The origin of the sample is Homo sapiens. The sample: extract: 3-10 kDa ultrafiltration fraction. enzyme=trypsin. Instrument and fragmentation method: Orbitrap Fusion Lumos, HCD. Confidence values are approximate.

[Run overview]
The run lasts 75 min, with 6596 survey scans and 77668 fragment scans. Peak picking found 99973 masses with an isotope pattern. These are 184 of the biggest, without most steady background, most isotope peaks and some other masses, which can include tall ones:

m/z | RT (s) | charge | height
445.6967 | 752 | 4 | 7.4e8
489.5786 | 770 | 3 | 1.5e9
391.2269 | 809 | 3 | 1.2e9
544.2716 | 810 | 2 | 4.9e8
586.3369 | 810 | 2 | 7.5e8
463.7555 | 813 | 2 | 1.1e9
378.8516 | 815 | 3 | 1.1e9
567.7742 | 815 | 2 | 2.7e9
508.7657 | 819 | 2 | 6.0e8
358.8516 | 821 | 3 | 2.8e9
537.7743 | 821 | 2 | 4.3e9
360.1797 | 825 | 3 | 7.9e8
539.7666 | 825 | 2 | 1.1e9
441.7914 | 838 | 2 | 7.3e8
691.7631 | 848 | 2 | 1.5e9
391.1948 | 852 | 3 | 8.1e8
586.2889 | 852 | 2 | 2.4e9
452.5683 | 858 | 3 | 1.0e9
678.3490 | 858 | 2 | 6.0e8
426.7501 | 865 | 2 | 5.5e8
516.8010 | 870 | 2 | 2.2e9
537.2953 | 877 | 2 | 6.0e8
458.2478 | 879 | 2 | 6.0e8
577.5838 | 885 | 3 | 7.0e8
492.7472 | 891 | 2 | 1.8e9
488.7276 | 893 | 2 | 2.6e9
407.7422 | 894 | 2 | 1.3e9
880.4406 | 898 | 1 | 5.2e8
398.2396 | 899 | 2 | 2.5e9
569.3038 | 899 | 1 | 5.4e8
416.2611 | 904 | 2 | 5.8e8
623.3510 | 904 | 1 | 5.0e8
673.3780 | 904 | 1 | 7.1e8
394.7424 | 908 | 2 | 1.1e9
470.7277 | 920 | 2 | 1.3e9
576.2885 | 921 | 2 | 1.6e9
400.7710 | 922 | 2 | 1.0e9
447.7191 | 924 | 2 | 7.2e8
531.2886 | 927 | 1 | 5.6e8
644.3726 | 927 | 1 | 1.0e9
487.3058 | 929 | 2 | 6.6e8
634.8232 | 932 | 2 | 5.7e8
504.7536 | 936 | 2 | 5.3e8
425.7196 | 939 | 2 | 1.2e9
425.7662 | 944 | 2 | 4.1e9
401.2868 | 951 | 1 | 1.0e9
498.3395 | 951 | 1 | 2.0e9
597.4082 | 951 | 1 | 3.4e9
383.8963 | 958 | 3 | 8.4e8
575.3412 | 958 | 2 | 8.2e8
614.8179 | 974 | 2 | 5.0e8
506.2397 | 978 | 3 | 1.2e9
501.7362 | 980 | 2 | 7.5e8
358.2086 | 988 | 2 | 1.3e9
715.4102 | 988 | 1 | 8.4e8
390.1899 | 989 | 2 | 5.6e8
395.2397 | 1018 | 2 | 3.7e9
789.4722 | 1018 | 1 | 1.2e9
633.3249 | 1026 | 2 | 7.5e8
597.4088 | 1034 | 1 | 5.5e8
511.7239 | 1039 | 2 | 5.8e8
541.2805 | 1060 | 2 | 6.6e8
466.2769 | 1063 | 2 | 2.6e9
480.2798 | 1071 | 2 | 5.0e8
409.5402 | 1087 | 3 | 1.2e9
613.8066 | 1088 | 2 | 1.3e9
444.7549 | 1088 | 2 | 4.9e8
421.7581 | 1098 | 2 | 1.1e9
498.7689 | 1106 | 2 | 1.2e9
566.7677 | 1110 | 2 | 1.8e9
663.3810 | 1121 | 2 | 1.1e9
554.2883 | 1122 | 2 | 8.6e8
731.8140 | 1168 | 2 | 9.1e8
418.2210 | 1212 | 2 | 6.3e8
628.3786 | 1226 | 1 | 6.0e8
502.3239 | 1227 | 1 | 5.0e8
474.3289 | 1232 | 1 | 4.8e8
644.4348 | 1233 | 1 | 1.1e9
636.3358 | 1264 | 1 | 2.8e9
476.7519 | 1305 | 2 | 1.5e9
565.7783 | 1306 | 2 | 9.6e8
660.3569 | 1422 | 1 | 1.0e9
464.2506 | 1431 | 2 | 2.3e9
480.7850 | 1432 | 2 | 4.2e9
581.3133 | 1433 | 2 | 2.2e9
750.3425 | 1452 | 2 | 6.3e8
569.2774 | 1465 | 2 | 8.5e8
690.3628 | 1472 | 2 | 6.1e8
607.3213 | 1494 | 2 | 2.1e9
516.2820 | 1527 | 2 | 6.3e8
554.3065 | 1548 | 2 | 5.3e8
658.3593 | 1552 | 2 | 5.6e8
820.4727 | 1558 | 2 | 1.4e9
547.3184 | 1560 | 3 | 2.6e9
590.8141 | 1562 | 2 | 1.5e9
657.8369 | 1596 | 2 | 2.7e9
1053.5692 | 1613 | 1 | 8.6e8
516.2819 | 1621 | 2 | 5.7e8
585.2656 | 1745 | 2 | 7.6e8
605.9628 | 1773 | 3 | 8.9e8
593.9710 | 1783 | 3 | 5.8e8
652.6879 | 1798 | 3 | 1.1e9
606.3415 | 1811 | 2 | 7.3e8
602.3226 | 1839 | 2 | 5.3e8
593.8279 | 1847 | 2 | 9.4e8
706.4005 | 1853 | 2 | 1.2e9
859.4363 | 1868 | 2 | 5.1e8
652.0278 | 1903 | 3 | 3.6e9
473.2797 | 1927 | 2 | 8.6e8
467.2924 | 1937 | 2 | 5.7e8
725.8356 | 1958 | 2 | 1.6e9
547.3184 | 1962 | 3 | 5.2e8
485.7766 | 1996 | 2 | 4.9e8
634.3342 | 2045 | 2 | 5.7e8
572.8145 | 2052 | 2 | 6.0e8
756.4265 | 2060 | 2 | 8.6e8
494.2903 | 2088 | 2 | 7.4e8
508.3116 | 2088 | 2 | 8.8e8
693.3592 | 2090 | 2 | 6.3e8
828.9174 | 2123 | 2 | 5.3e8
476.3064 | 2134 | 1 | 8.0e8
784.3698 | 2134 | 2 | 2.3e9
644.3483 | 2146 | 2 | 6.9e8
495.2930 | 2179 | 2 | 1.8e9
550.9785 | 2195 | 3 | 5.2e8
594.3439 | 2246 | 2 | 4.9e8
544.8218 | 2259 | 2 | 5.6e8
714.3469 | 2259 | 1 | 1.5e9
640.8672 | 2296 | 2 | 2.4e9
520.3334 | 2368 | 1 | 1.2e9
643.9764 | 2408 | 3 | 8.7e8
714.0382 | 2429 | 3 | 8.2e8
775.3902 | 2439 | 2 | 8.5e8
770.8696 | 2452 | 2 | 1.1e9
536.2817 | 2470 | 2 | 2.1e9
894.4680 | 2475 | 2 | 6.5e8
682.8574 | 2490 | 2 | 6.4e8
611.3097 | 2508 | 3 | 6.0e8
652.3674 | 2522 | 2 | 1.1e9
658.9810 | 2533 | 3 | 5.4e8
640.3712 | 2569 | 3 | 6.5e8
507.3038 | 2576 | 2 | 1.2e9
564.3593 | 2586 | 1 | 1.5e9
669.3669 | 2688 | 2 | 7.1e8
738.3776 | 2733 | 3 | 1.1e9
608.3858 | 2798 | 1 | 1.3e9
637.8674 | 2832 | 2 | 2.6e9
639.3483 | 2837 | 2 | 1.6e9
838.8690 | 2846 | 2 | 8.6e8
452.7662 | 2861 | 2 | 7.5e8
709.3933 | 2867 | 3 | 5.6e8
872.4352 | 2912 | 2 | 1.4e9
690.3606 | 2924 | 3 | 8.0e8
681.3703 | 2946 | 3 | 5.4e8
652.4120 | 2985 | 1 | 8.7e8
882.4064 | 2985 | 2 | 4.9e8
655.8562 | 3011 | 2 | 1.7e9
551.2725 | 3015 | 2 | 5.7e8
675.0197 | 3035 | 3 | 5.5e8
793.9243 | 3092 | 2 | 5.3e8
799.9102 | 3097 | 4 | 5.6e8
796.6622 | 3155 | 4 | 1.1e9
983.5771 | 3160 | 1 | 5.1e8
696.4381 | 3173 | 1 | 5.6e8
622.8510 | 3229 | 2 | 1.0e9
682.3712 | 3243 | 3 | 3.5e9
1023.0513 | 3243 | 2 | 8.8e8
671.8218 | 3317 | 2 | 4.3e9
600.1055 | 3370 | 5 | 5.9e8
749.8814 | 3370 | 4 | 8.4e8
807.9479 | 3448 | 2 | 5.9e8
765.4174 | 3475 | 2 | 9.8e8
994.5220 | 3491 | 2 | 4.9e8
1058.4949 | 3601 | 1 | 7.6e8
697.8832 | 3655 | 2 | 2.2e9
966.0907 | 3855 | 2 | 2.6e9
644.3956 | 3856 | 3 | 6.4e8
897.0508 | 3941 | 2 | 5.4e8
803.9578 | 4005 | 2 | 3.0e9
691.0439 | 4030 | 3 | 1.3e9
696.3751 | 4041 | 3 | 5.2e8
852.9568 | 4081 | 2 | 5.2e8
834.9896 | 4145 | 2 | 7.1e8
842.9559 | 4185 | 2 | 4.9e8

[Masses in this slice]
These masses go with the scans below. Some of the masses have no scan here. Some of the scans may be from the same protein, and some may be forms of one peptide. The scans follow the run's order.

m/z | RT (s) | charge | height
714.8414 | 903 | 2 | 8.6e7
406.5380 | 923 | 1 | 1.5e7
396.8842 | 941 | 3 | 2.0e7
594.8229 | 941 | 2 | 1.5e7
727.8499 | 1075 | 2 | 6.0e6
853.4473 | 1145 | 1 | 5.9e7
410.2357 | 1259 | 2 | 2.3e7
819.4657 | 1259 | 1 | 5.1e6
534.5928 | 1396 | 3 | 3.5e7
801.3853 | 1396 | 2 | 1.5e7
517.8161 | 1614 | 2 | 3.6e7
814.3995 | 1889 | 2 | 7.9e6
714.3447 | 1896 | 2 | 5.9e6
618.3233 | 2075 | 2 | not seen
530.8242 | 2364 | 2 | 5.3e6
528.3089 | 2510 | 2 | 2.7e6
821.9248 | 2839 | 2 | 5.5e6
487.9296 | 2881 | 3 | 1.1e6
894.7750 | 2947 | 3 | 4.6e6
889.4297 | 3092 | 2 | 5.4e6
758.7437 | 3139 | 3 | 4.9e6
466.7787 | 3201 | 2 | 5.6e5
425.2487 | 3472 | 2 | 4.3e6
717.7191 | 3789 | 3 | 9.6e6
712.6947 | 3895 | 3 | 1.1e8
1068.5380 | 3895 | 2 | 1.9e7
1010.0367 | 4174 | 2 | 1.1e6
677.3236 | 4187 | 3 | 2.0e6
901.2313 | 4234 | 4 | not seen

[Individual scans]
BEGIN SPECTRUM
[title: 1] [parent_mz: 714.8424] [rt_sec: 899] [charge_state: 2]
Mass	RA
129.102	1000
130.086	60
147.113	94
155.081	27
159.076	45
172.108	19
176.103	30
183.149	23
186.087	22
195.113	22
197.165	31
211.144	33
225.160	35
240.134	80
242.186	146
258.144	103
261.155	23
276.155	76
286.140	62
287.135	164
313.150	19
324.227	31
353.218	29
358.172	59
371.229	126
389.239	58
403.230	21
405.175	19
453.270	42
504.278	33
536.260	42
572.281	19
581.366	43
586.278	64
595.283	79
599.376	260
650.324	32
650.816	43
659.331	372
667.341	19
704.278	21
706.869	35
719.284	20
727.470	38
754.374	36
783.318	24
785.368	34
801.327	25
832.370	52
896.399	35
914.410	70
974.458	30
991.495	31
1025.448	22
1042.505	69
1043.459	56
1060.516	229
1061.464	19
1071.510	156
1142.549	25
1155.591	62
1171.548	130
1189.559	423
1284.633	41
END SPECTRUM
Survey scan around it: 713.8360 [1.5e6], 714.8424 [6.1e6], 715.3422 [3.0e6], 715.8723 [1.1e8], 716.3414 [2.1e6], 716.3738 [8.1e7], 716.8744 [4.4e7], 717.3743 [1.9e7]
Annotated peaks: 147.113 [y1 +K], 261.155 [y2 +N], 403.230 [y4 +AA], 504.278 [y5 +T], 667.341 [y6 +Y], 754.374 [y7 +S], 974.458 [y9 +GY], 1071.510 [y10 +P], 536.260 [y10 2+], 1142.549 [y11 +A], 159.076 [b2 +TG], 287.135 [b3 +Q], 358.172 [b4 +A], 129.102 [y1-H2O], 130.086 [y1-NH3]
Best candidate: TGQAPGYSYTAANK - confident
Protein: Cytochrome c (CYCS, P99999)

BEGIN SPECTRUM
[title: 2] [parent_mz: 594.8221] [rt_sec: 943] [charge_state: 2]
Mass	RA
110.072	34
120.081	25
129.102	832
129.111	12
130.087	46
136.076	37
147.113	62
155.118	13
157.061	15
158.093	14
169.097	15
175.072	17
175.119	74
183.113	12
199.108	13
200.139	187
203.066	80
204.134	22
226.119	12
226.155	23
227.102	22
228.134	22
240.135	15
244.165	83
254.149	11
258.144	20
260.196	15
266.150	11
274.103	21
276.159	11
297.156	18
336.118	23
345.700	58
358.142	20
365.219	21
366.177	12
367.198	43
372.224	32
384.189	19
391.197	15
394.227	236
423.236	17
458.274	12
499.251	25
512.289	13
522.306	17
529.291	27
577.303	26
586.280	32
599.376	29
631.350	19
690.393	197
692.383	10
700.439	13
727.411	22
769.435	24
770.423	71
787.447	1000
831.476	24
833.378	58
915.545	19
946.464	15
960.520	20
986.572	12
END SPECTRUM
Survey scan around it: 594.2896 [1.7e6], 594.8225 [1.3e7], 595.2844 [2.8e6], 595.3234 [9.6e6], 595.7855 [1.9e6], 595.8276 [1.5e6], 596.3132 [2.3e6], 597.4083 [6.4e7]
Annotated peaks: 175.119 [y1 +R], 423.236 [y3 +FT], 522.306 [y4 +V], 690.393 [y6 +PA], 345.700 [y6 2+], 787.447 [y7 +P], 394.227 [y7 2+], 915.545 [y8 +K], 458.274 [y8 2+], 986.572 [y9 +A], 203.066 [b2 +SD], 274.103 [b3 +A], 499.251 [b5 +KP], 158.093 [y1-NH3], 769.435 [y7-H2O], 770.423 [y7-NH3], 384.189 [b4-H2O], 175.072 [a2], 169.097 [PA internal], 200.139 [AK internal], 226.155 [KP internal], 266.150 [PPA internal], 365.219 [PPAV internal], 512.289 [PPAVF internal], 120.081 [imm F]
Best candidate: SDAKPPAVFTR - confident
Protein: Chymase (CMA1, P23946)

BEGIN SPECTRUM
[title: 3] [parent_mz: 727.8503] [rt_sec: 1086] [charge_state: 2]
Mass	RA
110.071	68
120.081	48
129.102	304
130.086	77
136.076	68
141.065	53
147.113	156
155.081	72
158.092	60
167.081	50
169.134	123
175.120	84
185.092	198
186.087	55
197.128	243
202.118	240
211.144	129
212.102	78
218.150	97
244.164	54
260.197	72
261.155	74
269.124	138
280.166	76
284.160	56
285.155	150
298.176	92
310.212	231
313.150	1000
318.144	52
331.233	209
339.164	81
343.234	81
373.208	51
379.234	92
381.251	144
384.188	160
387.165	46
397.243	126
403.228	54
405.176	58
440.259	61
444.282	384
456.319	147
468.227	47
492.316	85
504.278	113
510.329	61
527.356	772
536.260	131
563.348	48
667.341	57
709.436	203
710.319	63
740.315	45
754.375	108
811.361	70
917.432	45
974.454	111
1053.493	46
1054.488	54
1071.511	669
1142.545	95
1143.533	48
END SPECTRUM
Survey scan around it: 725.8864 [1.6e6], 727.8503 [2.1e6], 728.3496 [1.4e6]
Compared with scan 1, the neutral mass is about 26.02 Da heavier. The peaks in common include that scan's y4, y5, y6, y7, y9, y10, y10 2+ and y11. Shifted by that mass: that scan's b2 to 185.092, b3 to 313.150, b4 to 384.188.
Annotated peaks: 147.113 [y1 +K], 261.155 [y2 +N], 403.228 [y4 +AA], 504.278 [y5 +T], 667.341 [y6 +Y], 754.375 [y7 +S], 917.432 [y8 +Y], 974.454 [y9 +G], 1071.511 [y10 +P], 536.260 [y10 2+], 1142.545 [y11 +A], 185.092 [b2 +(+26)-TG], 313.150 [b3 +Q], 384.188 [b4 +A], 129.102 [y1-H2O], 130.086 [y1-NH3], 1053.493 [y10-H2O], 1054.488 [y10-NH3], 167.081 [b2-H2O], 285.155 [a3], 318.144 [PGY internal], 405.176 [PGYS internal], 136.076 [imm Y]
Best candidate: (+26)-TGQAPGYSYTAANK - probable
Protein: Cytochrome c (CYCS, P99999)

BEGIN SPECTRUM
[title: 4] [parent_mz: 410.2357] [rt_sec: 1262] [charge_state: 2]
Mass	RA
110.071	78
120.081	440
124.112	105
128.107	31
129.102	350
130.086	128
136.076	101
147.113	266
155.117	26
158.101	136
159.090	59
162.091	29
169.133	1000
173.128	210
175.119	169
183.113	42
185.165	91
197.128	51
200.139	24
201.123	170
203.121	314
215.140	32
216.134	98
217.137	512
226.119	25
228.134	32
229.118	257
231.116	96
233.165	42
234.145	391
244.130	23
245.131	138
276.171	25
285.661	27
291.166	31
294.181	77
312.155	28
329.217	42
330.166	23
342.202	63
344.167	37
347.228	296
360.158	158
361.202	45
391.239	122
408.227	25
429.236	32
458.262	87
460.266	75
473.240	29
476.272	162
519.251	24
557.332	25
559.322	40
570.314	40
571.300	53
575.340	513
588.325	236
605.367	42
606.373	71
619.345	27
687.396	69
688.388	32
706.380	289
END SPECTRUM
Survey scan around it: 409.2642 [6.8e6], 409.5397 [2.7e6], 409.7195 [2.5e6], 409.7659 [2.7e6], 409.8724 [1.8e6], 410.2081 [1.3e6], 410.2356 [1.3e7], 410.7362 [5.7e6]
Annotated peaks: 147.113 [y1 +K], 234.145 [y2 +S], 347.228 [y3 +L], 476.272 [y4 +E], 575.340 [y5 +V], 706.380 [y6 +M], 245.131 [b2 +LM], 473.240 [b4 +VE], 129.102 [y1-H2O], 130.086 [y1-NH3], 216.134 [y2-H2O], 329.217 [y3-H2O], 458.262 [y4-H2O], 557.332 [y5-H2O], 217.137 [a2], 312.155 [ELS-H2O internal], 330.166 [ELS internal], 342.202 [VEL internal], 360.158 [MVE internal], 429.236 [VELS internal]
Best candidate: LMVELSK - probable

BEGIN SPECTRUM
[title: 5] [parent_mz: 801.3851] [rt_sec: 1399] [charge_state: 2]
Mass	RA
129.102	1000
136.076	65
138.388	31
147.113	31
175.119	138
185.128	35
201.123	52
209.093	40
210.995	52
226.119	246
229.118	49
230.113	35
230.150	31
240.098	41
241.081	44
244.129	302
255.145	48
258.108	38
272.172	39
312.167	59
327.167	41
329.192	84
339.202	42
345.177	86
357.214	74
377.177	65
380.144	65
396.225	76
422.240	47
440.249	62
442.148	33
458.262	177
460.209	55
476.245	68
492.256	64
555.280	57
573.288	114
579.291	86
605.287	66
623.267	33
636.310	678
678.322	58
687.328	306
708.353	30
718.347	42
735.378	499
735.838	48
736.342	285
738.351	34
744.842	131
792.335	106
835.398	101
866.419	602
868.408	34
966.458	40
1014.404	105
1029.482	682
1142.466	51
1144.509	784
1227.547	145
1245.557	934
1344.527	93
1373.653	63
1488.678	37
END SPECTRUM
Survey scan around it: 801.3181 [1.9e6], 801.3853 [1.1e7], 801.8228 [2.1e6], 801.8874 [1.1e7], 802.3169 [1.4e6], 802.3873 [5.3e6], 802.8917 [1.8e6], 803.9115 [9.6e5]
Annotated peaks: 175.119 [y1 +R], 272.172 [y2 +P], 329.192 [y3 +G], 492.256 [y4 +Y], 579.291 [y5 +S], 636.310 [y6 +G], 735.378 [y7 +V], 866.419 [y8 +M], 1029.482 [y9 +Y], 1144.509 [y10 +D], 1245.557 [y11 +T], 1373.653 [y12 +K], 687.328 [y12 2+], 1488.678 [y13 +D], 744.842 [y13 2+], 229.118 [b2 +ID], 357.214 [b3 +K], 458.262 [b4 +T], 573.288 [b5 +D], 966.458 [b8 +YMV], 255.145 [y2-NH3], 312.167 [y3-NH3], 1227.547 [y11-H2O], 678.322 [y12-H2O 2+], 735.838 [y13-H2O 2+], 339.202 [b3-H2O], 440.249 [b4-H2O], 555.280 [b5-H2O], 718.347 [b6-H2O], 201.123 [a2], 230.150 [KT internal], 244.129 [DK internal], 327.167 [DKT-H2O internal], 345.177 [DKT internal], 380.144 [TDY internal], 136.076 [imm Y]
Best candidate: IDKTDYMVGSYGPR - confident
Protein: Rho GDP-dissociation inhibitor 1 (ARHGDIA, P52565)

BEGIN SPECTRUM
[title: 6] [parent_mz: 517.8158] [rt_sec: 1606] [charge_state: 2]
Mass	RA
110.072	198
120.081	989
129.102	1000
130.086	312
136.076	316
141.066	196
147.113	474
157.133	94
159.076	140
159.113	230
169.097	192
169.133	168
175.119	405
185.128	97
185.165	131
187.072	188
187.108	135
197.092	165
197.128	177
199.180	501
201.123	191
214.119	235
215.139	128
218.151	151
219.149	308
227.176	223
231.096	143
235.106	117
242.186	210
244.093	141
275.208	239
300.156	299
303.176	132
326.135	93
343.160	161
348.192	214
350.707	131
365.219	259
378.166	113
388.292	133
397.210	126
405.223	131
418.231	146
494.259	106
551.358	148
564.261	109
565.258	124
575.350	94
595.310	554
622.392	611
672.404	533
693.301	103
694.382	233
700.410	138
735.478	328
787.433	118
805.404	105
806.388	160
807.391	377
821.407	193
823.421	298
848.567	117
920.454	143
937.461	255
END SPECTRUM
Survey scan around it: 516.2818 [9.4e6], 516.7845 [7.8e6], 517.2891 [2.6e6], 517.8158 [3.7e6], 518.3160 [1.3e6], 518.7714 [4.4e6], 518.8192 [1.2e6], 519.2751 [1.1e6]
Annotated peaks: 147.113 [y1 +K], 275.208 [y2 +K], 388.292 [y3 +L], 551.358 [y4 +Y], 622.392 [y5 +A], 735.478 [y6 +I], 848.567 [y7 +L], 187.072 [b2 +AD], 300.156 [b3 +L], 129.102 [y1-H2O], 130.086 [y1-NH3], 159.076 [a2], 348.192 [IAY internal], 136.076 [imm Y]
Best candidate: ADLIAYLKK - confident
Protein: Cytochrome c (CYCS, P99999)

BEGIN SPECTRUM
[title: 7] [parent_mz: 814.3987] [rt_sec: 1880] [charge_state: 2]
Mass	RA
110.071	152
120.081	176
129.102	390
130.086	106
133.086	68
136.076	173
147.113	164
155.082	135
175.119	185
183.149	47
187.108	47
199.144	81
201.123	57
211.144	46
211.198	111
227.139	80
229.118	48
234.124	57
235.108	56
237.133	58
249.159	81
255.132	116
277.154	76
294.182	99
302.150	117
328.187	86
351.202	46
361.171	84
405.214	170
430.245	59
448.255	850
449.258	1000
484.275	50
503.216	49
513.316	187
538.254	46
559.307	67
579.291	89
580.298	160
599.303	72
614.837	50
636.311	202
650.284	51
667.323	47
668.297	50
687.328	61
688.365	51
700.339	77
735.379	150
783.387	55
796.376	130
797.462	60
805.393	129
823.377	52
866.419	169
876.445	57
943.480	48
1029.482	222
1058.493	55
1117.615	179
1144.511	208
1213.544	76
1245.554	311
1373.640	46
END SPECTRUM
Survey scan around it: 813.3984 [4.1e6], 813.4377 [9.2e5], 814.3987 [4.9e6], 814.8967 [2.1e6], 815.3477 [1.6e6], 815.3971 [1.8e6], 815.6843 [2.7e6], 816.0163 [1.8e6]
Relative to scan 5, this peptide measures about 26.03 Da heavier. The peaks in common include scan 5's y6, y7, y8, y9, y10, y11, y12 and y12 2+. Moved by the same mass: that scan's b5 to 599.303.
Annotated peaks: 175.119 [y1 +R], 579.291 [y5], 636.311 [y6 +G], 735.379 [y7 +V], 866.419 [y8 +M], 1029.482 [y9 +Y], 1144.511 [y10 +D], 1245.554 [y11 +T], 1373.640 [y12 +K], 687.328 [y12 2+], 255.132 [b2 +(+26)-ID], 484.275 [b4 +KT], 599.303 [b5 +D], 227.139 [a2], 805.393 [parent-H2O 2+], 136.076 [imm Y]
Best candidate: (+26)-IDKTDYMVGSYGPR - likely
Protein: Rho GDP-dissociation inhibitor 1 (ARHGDIA, P52565), if the peptide is right

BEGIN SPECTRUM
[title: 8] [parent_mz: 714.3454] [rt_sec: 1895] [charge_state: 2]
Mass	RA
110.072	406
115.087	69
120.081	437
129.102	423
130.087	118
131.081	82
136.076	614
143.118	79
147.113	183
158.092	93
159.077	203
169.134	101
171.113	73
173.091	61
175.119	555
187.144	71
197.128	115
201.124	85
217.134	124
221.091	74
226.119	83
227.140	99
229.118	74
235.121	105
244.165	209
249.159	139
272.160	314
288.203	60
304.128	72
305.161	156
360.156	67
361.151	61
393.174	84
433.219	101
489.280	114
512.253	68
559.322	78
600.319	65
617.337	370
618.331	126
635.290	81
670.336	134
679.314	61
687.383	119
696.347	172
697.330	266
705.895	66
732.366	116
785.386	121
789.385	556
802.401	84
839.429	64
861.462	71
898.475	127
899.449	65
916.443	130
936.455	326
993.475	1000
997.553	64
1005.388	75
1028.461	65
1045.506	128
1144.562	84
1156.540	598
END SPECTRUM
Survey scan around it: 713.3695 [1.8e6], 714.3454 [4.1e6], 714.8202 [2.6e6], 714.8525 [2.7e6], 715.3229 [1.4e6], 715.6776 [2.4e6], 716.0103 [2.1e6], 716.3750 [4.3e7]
Annotated peaks: 175.119 [y1 +R], 288.203 [y2 +L], 489.280 [y4 +SN], 617.337 [y5 +Q], 732.366 [y6 +D], 789.385 [y7 +G], 936.455 [y8 +F], 993.475 [y9 +G], 1156.540 [y10 +Y], 159.077 [b2 +SA], 272.160 [b3 +I], 158.092 [y1-NH3], 131.081 [a2], 244.165 [a3], 221.091 [YG internal], 120.081 [imm F], 136.076 [imm Y]
Best candidate: SAIYGFGDQSNLR - confident
Protein: Saccharopine dehydrogenase-like oxidoreductase (SCCPDH, Q8NBX0)

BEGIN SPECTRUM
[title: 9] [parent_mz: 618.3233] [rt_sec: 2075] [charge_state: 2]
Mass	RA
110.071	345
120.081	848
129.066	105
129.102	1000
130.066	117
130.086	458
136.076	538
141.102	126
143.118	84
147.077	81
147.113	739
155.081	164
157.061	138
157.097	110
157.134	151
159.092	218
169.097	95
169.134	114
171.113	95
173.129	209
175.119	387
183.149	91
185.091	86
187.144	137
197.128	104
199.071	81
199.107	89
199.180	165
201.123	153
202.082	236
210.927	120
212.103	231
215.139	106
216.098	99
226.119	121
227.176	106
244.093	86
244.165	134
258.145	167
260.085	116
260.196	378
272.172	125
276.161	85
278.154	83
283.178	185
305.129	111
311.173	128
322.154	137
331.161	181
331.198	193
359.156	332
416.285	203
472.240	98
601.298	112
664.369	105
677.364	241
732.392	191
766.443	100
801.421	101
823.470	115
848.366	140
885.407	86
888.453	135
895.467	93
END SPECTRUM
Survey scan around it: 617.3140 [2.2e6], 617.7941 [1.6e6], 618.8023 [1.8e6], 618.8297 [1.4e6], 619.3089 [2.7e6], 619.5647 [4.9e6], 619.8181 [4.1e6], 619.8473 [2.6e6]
Annotated peaks: 147.113 [y1 +K], 677.364 [y7], 155.081 [b2 +(+26)-AG], 212.103 [b3 +G], 311.173 [b4 +V], 129.102 [y1-H2O], 130.086 [y1-NH3], 283.178 [a4], 226.119 [PGA internal], 120.081 [imm F]
Best candidate: (+26)-AGGVFTPGAAFSK - possible
Protein: Saccharopine dehydrogenase-like oxidoreductase (SCCPDH, Q8NBX0), if the peptide is right

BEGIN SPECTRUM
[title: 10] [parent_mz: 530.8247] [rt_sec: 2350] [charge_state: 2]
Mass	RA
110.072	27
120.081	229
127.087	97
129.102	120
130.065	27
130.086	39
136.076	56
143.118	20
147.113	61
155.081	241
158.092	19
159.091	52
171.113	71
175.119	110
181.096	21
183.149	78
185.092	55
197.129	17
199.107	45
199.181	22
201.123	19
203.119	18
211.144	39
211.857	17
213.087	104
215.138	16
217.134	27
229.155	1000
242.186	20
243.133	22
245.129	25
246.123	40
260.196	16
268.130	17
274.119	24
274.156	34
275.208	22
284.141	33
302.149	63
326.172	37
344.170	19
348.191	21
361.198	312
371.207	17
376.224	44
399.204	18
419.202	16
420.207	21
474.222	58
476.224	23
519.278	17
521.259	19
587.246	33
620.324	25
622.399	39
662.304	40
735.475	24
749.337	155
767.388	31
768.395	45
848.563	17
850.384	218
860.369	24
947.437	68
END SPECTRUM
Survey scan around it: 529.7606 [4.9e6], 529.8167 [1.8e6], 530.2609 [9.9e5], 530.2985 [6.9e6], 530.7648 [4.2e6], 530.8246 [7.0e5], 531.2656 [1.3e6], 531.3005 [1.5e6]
Annotated peaks: 147.113 [y1 +K], 275.208 [y2 +K], 622.399 [y5 +AYL], 735.475 [y6 +I], 848.563 [y7 +L], 213.087 [b2 +(+26)-AD], 326.172 [b3 +L], 129.102 [y1-H2O], 130.086 [y1-NH3], 185.092 [a2], 136.076 [imm Y]
Best candidate: (+26)-ADLIAYLKK - possible
Protein: Cytochrome c (CYCS, P99999), if the peptide is right

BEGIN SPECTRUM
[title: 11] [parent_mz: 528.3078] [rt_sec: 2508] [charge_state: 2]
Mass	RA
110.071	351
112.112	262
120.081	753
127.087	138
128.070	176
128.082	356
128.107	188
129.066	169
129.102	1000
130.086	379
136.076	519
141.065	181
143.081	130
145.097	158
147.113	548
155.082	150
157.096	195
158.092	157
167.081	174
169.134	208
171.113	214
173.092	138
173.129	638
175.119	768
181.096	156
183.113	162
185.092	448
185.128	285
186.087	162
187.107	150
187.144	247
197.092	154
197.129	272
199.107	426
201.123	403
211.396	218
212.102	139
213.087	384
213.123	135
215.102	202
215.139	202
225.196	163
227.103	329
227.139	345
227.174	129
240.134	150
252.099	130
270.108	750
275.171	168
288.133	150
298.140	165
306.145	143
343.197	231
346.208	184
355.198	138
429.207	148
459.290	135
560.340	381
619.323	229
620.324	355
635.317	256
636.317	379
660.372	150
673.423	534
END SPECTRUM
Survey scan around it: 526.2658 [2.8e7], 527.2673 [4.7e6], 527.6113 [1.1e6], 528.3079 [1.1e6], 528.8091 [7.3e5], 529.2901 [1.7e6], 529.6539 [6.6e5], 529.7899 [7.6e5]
Annotated peaks: 147.113 [y1 +K], 275.171 [y3 +GA], 346.208 [y4 +A], 459.290 [y5 +L], 560.340 [y6 +T], 673.423 [y7 +L], 213.087 [b2 +(+26)-EG], 270.108 [b3 +G], 129.102 [y1-H2O], 130.086 [y1-NH3], 201.123 [y2-NH3], 252.099 [b3-H2O], 128.070 [a1], 185.092 [a2], 343.197 [TLAG internal]
Best candidate: (+26)-EGGLLTLAGAK - probable
Protein: Dihydropteridine reductase (QDPR, P09417)

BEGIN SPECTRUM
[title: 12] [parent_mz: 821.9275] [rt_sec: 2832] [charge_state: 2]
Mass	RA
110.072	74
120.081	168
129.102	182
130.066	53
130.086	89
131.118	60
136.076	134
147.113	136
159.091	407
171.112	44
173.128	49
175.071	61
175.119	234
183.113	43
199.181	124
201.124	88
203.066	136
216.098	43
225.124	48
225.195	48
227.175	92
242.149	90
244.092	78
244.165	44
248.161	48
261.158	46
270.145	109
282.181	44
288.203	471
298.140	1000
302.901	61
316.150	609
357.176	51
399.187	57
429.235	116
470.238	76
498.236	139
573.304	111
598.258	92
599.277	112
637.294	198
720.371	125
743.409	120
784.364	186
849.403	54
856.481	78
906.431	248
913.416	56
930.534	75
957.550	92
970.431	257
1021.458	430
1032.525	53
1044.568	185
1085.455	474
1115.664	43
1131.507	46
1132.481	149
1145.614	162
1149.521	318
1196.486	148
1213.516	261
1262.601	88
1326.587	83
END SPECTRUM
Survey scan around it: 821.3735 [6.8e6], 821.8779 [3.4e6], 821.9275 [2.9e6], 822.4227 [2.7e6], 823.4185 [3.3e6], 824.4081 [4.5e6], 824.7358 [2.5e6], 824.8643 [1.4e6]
Annotated peaks: 147.113 [y1 +K], 248.161 [y2 +T], 743.409 [y7], 856.481 [y8 +I], 957.550 [y9 +T], 1044.568 [y10 +S], 1145.614 [y11 +T], 573.304 [y11 2+], 498.236 [b4], 599.277 [b5 +T], 129.102 [y1-H2O], 130.086 [y1-NH3], 470.238 [a4], 110.072 [imm H], 159.091 [imm W]
Best candidate: (pyro)-QSIWTSTISSHLATK - confident
Protein: Dihydropteridine reductase (QDPR, P09417)
Probably co-isolated: DSLLQDGEFSM(ox)DLR/2 at m/z 821.38, with 175.119 [y1], 203.066 [b2], 288.203 [y2], 316.150 [b3], 429.235 [b4], 637.294 [y5], 784.364 [y6], 913.416 [y7], 970.431 [y8], 1085.455 [y9], 1213.516 [y10]

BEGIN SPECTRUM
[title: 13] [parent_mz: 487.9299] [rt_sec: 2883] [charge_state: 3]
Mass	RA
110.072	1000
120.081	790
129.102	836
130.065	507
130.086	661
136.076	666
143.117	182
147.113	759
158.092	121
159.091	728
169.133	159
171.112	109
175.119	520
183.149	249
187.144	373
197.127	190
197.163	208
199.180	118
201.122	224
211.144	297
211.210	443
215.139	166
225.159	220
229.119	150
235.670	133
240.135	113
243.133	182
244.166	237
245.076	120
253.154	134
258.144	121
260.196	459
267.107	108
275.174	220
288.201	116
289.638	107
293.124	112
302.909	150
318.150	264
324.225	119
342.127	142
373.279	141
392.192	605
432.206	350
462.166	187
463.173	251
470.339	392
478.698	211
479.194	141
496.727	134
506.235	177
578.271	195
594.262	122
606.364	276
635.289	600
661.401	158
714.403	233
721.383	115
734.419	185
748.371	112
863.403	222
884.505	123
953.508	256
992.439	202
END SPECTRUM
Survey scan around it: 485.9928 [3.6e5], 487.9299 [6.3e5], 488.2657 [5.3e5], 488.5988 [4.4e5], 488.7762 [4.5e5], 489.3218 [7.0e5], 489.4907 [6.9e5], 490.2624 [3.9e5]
Annotated peaks: 147.113 [y1 +K], 260.196 [y2 +L], 373.279 [y3 +L], 187.144 [y3 2+], 235.670 [y4 2+ +P], 714.403 [y6 +DE], 884.505 [y8 +GL], 392.192 [b3 +(+26)-VEH], 578.271 [b4 +W], 289.638 [b4 2+], 635.289 [b5 +G], 318.150 [b5 2+], 748.371 [b6 +L], 863.403 [b7 +D], 432.206 [b7 2+], 992.439 [b8 +E], 496.727 [b8 2+], 129.102 [y1-H2O], 130.086 [y1-NH3], 143.117 [GL-CO internal], 171.112 [GL internal], 183.149 [PL-CO internal], 201.122 [LD-CO internal], 211.144 [PL internal], 229.119 [LD internal], 245.076 [DE internal], 267.107 [EH internal], 324.225 [PLL internal], 342.127 [DEP internal], 110.072 [imm H], 159.091 [imm W]
Best candidate: (+26)-VEHWGLDEPLLK - likely
Protein: HLA class II histocompatibility antigen, DR alpha chain (HLA-DRA, P01903) (or a close relative), if the peptide is right

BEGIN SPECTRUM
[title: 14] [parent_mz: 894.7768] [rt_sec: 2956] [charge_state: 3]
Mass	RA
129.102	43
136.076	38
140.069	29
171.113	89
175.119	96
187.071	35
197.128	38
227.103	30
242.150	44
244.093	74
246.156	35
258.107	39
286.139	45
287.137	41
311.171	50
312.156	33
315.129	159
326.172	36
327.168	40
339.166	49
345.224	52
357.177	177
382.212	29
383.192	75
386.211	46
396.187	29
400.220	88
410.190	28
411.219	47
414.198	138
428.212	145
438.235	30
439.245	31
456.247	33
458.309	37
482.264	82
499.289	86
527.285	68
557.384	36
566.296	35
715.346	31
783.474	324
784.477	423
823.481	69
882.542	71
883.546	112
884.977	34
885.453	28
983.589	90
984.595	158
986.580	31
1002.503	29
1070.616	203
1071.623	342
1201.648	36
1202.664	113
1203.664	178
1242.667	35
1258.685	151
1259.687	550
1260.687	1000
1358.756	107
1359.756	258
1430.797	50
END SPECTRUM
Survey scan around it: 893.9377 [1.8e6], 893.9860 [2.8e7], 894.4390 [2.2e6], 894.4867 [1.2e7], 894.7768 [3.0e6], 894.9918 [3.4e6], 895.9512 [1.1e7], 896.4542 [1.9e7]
Annotated peaks: nothing assigned
Best candidate: unidentified

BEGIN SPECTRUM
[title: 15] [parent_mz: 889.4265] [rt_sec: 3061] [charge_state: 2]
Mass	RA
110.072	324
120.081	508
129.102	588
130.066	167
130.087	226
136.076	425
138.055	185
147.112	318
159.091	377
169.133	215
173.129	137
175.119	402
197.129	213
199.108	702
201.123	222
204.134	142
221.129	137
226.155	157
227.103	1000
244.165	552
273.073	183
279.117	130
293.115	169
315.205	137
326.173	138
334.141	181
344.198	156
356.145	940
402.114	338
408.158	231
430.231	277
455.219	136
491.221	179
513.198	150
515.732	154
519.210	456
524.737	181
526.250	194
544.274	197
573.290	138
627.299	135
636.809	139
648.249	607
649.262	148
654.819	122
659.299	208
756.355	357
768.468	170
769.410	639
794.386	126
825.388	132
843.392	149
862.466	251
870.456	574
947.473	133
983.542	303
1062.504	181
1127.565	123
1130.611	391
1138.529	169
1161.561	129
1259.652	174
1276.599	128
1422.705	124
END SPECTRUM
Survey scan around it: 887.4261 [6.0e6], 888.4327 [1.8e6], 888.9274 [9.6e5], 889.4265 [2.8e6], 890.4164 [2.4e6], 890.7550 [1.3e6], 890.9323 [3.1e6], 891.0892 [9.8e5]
Annotated peaks: 147.112 [y1 +K], 244.165 [y2 +P], 315.205 [y3 +A], 573.290 [y5 +EE], 769.410 [y7 +PV], 870.456 [y8 +T], 983.542 [y9 +L], 1130.611 [y10 +F], 1259.652 [y11 +E], 1422.705 [y12 +Y], 227.103 [b2 +(+26)-AE], 356.145 [b3 +E], 519.210 [b4 +Y], 648.249 [b5 +E], 129.102 [y1-H2O], 130.087 [y1-NH3], 226.155 [y2-H2O], 199.108 [a2], 169.133 [PV-CO internal], 197.129 [PV internal], 293.115 [EY internal], 326.173 [PVE internal], 526.250 [PVEEA internal], 120.081 [imm F], 136.076 [imm Y]
Best candidate: (+26)-AEEYEFLTPVEEAPK - probable / PEEYEFLTPVEEAPK - unlikely
More than one sequence is compatible with the scan.
Protein: Rho GDP-dissociation inhibitor 1 (ARHGDIA, P52565)

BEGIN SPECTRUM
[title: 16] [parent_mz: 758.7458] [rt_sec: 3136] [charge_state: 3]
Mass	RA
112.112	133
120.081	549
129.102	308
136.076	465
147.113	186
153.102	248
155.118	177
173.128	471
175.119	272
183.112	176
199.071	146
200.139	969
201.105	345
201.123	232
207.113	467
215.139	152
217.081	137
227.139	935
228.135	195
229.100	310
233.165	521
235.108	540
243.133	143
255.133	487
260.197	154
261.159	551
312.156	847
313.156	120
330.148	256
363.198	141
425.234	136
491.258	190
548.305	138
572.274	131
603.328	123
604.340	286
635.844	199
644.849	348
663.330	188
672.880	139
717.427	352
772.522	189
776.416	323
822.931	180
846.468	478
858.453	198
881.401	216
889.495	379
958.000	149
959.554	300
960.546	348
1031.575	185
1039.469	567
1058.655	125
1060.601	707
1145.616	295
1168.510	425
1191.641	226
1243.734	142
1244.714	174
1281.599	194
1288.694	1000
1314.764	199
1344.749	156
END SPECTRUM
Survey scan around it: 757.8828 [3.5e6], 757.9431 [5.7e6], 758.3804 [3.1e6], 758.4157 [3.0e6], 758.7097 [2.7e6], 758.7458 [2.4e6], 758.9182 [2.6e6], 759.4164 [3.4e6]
Annotated peaks: 147.113 [y1 +K], 260.197 [y2 +L], 1344.749 [y12], 672.880 [y12 2+], 822.931 [y16 2+], 858.453 [y17 2+ +A], 958.000 [y19 2+ +AQ], 261.159 [b2 +LF], 129.102 [y1-H2O], 233.165 [a2], 120.081 [imm F]
Best candidate: LFVAQAGGADPDKFQGVIAELK - probable
Protein: Collagen alpha-1(XVIII) chain (COL18A1, P39060)

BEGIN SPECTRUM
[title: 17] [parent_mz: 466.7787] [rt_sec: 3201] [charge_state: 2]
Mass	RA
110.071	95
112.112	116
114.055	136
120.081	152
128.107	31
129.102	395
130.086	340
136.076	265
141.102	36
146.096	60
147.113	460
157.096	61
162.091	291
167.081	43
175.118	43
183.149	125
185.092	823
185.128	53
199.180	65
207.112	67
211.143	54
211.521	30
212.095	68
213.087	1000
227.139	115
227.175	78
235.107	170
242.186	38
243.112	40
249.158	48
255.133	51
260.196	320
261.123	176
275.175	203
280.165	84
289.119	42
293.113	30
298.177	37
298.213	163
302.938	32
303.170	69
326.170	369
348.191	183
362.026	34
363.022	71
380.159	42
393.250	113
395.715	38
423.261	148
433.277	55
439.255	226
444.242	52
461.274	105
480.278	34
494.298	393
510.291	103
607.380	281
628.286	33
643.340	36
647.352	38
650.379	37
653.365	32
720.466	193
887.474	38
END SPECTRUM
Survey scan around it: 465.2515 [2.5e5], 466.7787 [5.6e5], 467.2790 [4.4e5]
Annotated peaks: 147.113 [y1 +K], 260.196 [y2 +L], 423.261 [y3 +Y], 494.298 [y4 +A], 607.380 [y5 +I], 720.466 [y6 +L], 213.087 [b2 +(+26)-AD], 326.170 [b3 +L], 439.255 [b4 +I], 510.291 [b5 +A], 129.102 [y1-H2O], 130.086 [y1-NH3], 242.186 [y2-H2O], 185.092 [a2], 298.177 [a3], 185.128 [IA internal], 199.180 [LI-CO internal], 207.112 [AY-CO internal], 227.175 [LI internal], 235.107 [AY internal], 298.213 [LIA internal], 348.191 [IAY internal], 461.274 [LIAY internal], 136.076 [imm Y]
Best candidate: (+26)-ADLIAYLK - probable
Protein: Cytochrome c (CYCS, P99999)

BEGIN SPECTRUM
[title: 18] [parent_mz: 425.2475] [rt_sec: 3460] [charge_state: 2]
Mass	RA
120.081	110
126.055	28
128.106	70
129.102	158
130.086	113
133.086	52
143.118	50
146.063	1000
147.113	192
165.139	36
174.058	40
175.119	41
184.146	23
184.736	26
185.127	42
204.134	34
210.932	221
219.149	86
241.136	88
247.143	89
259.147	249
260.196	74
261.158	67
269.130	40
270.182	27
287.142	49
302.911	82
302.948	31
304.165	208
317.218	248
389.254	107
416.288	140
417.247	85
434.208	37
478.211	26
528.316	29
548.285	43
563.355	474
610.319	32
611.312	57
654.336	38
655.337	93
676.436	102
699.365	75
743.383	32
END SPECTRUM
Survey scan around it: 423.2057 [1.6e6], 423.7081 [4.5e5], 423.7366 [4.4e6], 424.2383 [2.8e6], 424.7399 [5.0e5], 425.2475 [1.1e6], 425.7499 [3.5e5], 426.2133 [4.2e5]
Annotated peaks: 147.113 [y1 +K], 260.196 [y2 +I], 317.218 [y3 +G], 416.288 [y4 +V], 563.355 [y5 +F], 676.436 [y6 +I], 174.058 [b1 +(ac)-M], 287.142 [b2 +I], 434.208 [b3 +F], 129.102 [y1-H2O], 130.086 [y1-NH3], 269.130 [b2-H2O], 146.063 [a1], 259.147 [a2], 219.149 [FV-CO internal], 247.143 [FV internal], 261.158 [IF internal], 270.182 [VGI internal], 304.165 [FVG internal], 417.247 [IFVG internal], 120.081 [imm F]
Best candidate: (ac)-MIFVGIK - probable
Protein: Cytochrome c (CYCS, P99999)

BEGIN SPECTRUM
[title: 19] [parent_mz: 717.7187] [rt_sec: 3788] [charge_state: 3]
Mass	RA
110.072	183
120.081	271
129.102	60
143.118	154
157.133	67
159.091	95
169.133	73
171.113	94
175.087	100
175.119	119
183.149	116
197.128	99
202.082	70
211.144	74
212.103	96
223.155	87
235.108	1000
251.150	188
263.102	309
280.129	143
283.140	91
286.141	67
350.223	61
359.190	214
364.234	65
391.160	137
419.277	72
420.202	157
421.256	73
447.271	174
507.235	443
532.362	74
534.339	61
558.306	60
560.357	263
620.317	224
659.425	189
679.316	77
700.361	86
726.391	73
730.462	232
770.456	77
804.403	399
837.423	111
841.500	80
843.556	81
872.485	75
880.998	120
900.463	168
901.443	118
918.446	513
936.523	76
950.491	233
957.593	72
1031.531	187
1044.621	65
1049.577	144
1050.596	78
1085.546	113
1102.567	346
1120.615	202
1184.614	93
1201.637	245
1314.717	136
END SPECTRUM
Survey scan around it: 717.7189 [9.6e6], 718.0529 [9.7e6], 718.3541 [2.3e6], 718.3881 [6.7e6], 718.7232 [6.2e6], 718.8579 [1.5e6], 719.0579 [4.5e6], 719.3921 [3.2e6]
Annotated peaks: 175.119 [y1 +R], 420.202 [y4 +GGM], 507.235 [y5 +S], 620.317 [y6 +L], 359.190 [y7 2+ +P], 804.403 [y8 +S], 918.446 [y9 +N], 1031.531 [y10 +L], 1102.567 [y11 +A], 1201.637 [y12 +V], 1314.717 [y13 +L], 726.391 [y14 2+ +H], 880.998 [y17 2+ +PVL], 263.102 [b2 +DF], 391.160 [b3 +Q], 700.361 [b6 +PVL], 837.423 [b7 +H], 1049.577 [b9 +LV], 1120.615 [b10 +A], 1085.546 [y11-NH3], 1184.614 [y12-NH3], 872.485 [y17-NH3 2+], 235.108 [a2], 143.118 [VA-CO internal], 169.133 [PV-CO internal], 171.113 [VA internal], 183.149 [PL-CO internal], 197.128 [PV internal], 202.082 [NS internal], 211.144 [PL internal], 223.155 [LH-CO internal], 251.150 [LH internal], 364.234 [LHL internal], 421.256 [HLVA internal], 447.271 [PVLH internal], 560.357 [PVLHL internal], 659.425 [PVLHLV internal], 110.072 [imm H], 120.081 [imm F]
Best candidate: DFQPVLHLVALNSPLSGGMR - confident
Protein: Collagen alpha-1(XVIII) chain (COL18A1, P39060)

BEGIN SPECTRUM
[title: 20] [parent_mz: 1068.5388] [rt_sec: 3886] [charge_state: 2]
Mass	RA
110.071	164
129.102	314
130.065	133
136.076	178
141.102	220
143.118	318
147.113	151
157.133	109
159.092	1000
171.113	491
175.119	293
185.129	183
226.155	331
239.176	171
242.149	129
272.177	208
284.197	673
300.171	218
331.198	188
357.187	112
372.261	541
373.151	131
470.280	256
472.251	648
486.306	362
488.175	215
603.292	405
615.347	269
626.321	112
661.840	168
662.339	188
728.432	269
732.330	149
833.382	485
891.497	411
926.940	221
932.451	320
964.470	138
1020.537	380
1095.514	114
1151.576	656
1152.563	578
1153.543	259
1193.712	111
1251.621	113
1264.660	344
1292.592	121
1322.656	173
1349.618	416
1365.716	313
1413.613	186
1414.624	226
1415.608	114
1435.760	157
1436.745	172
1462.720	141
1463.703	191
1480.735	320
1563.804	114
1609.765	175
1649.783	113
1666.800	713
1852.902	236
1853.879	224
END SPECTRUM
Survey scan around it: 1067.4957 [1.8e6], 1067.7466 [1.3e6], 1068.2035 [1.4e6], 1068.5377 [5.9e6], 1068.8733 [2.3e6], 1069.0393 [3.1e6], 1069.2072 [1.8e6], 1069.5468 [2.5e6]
Annotated peaks: 147.113 [y1 +K], 372.261 [y3 +PK], 486.306 [y4 +N], 615.347 [y5 +E], 728.432 [y6 +L], 891.497 [y7 +Y], 1020.537 [y8 +E], 1151.576 [y9 +M], 1264.660 [y10 +L], 1365.716 [y11 +T], 1480.735 [y12 +D], 1609.765 [y13 +E], 1666.800 [y14 +G], 1852.902 [y15 +W], 926.940 [y15 2+], 171.113 [b2 +GI], 284.197 [b3 +I], 470.280 [b4 +W], 129.102 [y1-H2O], 1462.720 [y12-H2O], 1463.703 [y12-NH3], 1649.783 [y14-NH3], 143.118 [a2], 226.155 [PK internal], 272.177 [IW-CO internal], 300.171 [IW internal], 373.151 [WGE internal], 488.175 [WGED internal], 136.076 [imm Y], 159.092 [imm W]
Best candidate: GIIWGEDTLMEYLENPKK - confident
Protein: Cytochrome c (CYCS, P99999)

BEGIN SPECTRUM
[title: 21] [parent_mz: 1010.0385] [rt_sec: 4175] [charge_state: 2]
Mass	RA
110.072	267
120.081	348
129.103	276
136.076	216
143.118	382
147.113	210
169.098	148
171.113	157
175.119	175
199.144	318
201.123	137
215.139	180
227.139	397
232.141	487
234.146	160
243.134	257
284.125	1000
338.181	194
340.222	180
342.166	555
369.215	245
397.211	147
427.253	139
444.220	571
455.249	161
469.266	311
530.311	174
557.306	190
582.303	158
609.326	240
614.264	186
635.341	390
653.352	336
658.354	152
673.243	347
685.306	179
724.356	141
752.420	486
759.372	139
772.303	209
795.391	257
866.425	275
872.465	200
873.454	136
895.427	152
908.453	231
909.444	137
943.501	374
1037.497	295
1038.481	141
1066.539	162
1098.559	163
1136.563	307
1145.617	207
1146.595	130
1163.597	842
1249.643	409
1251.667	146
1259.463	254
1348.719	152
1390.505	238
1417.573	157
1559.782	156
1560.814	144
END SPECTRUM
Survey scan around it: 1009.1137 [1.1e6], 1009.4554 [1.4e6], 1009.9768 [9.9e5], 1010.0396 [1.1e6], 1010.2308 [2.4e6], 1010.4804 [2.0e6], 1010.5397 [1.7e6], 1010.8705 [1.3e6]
Annotated peaks: 175.119 [y1 +R], 232.141 [y2 +G], 444.220 [y4 +PD], 557.306 [y5 +L], 658.354 [y6 +T], 908.453 [y8 +SY], 1037.497 [y9 +E], 1136.563 [y10 +V], 1249.643 [y11 +L], 1348.719 [y12 +V], 227.139 [b2 +(ac)-LA], 340.222 [b3 +L], 469.266 [b4 +E], 653.352 [b6-H2O], 752.420 [b7-H2O], 199.144 [a2], 136.076 [imm Y]
Best candidate: (ac)-LALETTVLVESYTLPDGR - probable
Protein: Actin-related protein 2 (ACTR2, P61160)

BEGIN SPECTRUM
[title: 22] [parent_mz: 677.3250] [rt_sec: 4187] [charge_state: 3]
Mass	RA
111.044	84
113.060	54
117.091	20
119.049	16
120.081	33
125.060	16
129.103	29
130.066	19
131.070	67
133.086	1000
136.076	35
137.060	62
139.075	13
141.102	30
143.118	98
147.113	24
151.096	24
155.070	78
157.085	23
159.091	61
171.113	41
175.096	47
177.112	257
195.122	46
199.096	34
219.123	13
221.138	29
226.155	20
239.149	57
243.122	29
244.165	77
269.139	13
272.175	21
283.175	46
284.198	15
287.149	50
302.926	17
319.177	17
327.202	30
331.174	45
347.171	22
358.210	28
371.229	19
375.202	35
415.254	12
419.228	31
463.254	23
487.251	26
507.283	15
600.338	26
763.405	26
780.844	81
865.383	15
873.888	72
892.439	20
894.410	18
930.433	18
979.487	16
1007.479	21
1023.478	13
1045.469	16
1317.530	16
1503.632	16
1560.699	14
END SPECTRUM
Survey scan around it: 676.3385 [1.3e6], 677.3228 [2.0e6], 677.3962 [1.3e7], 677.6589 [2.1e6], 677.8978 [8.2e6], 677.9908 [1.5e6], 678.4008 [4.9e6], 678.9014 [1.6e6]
Annotated peaks: nothing assigned
Best candidate: not identified

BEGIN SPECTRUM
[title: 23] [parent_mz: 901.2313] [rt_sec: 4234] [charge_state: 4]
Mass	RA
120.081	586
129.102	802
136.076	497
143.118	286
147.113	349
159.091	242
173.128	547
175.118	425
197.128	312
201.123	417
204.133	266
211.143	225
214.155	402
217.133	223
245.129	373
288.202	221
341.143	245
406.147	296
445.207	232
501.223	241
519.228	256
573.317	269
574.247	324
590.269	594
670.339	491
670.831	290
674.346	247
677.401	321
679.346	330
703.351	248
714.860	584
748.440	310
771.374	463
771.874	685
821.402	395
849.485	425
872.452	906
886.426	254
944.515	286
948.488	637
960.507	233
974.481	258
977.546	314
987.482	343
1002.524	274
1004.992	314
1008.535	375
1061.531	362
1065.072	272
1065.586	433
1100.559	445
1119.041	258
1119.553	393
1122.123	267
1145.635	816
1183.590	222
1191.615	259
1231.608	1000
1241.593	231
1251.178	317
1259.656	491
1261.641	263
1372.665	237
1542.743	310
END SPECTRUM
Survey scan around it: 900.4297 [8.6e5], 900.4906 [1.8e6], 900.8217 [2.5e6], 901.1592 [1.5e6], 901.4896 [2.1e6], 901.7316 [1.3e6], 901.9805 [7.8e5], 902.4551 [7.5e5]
Annotated peaks: 147.113 [y1 +K], 204.133 [y3 2+ +FL], 677.401 [y6 +GNV], 748.440 [y7 +A], 849.485 [y8 +T], 977.546 [y9 +Q], 1145.635 [y11 +PA], 573.317 [y11 2+], 1259.656 [y12 +N], 245.129 [b2 +(+26)-FA], 445.207 [b4 +AE], 574.247 [b5 +E], 948.488 [b8 +FKV], 944.515 [b18 2+], 129.102 [y1-H2O], 960.507 [y9-NH3], 679.346 [b13-H2O 2+], 714.860 [b14-H2O 2+], 217.133 [a2], 120.081 [imm F]
Best candidate: (+26)-FAAEEFKVPAATSAIITNDGIGINPAQTAGNVFLK - possible
Protein: Ubiquitin-fold modifier 1 (UFM1, P61960), if the peptide is right

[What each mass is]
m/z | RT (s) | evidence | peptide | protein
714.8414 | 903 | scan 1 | TGQAPGYSYTAANK | CYCS
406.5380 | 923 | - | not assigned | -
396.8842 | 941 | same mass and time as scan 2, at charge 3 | SDAKPPAVFTR | CMA1
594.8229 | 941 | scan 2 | SDAKPPAVFTR | CMA1
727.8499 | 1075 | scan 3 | (+26)-TGQAPGYSYTAANK | CYCS
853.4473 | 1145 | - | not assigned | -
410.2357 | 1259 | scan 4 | LMVELSK | -
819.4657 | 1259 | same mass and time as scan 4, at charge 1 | LMVELSK | -
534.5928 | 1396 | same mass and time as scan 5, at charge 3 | IDKTDYMVGSYGPR | ARHGDIA
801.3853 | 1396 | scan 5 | IDKTDYMVGSYGPR | ARHGDIA
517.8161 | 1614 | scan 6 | ADLIAYLKK | CYCS
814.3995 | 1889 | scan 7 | (+26)-IDKTDYMVGSYGPR (uncertain) | ARHGDIA, if the peptide is right
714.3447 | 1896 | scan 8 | SAIYGFGDQSNLR | SCCPDH
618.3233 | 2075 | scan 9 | (+26)-AGGVFTPGAAFSK (only a guess) | SCCPDH, if the peptide is right
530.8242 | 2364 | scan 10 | (+26)-ADLIAYLKK (only a guess) | CYCS, if the peptide is right
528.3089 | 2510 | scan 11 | (+26)-EGGLLTLAGAK | QDPR
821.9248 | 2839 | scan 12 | (pyro)-QSIWTSTISSHLATK | QDPR
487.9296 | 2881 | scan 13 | (+26)-VEHWGLDEPLLK (uncertain) | HLA-DRA (or a close relative), if the peptide is right
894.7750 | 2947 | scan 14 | not assigned | -
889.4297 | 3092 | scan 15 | (+26)-AEEYEFLTPVEEAPK | ARHGDIA
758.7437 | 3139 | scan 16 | LFVAQAGGADPDKFQGVIAELK | COL18A1
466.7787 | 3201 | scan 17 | (+26)-ADLIAYLK | CYCS
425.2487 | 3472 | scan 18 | (ac)-MIFVGIK | CYCS
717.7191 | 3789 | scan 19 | DFQPVLHLVALNSPLSGGMR | COL18A1
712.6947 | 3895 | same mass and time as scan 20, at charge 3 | GIIWGEDTLMEYLENPKK | CYCS
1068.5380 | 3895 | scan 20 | GIIWGEDTLMEYLENPKK | CYCS
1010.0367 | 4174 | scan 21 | (ac)-LALETTVLVESYTLPDGR | ACTR2
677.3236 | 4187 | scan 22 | not assigned | -
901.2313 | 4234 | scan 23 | (+26)-FAAEEFKVPAATSAIITNDGIGINPAQTAGNVFLK (only a guess) | UFM1, if the peptide is right

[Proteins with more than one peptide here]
- Scans 1, 3, 6, 17, 18 and 20: 5 peptides of Cytochrome c (CYCS, P99999). These scans cover residues 41-54, 57-74, 81-87 and 93-101 of its 105 residues. Scan 10 may belong here too.
- Scans 5 and 15: 2 peptides of Rho GDP-dissociation inhibitor 1 (ARHGDIA, P52565). These scans cover residues 139-167 of its 204 residues. Scan 7 may belong here too.
- Scans 11 and 12: 2 peptides of Dihydropteridine reductase (QDPR, P09417). These scans cover residues 110-124 and 128-138 of its 244 residues.
- Scans 16 and 19: 2 peptides of Collagen alpha-1(XVIII) chain (COL18A1, P39060). These scans cover residues 618-639 and 1576-1595 of its 1754 residues.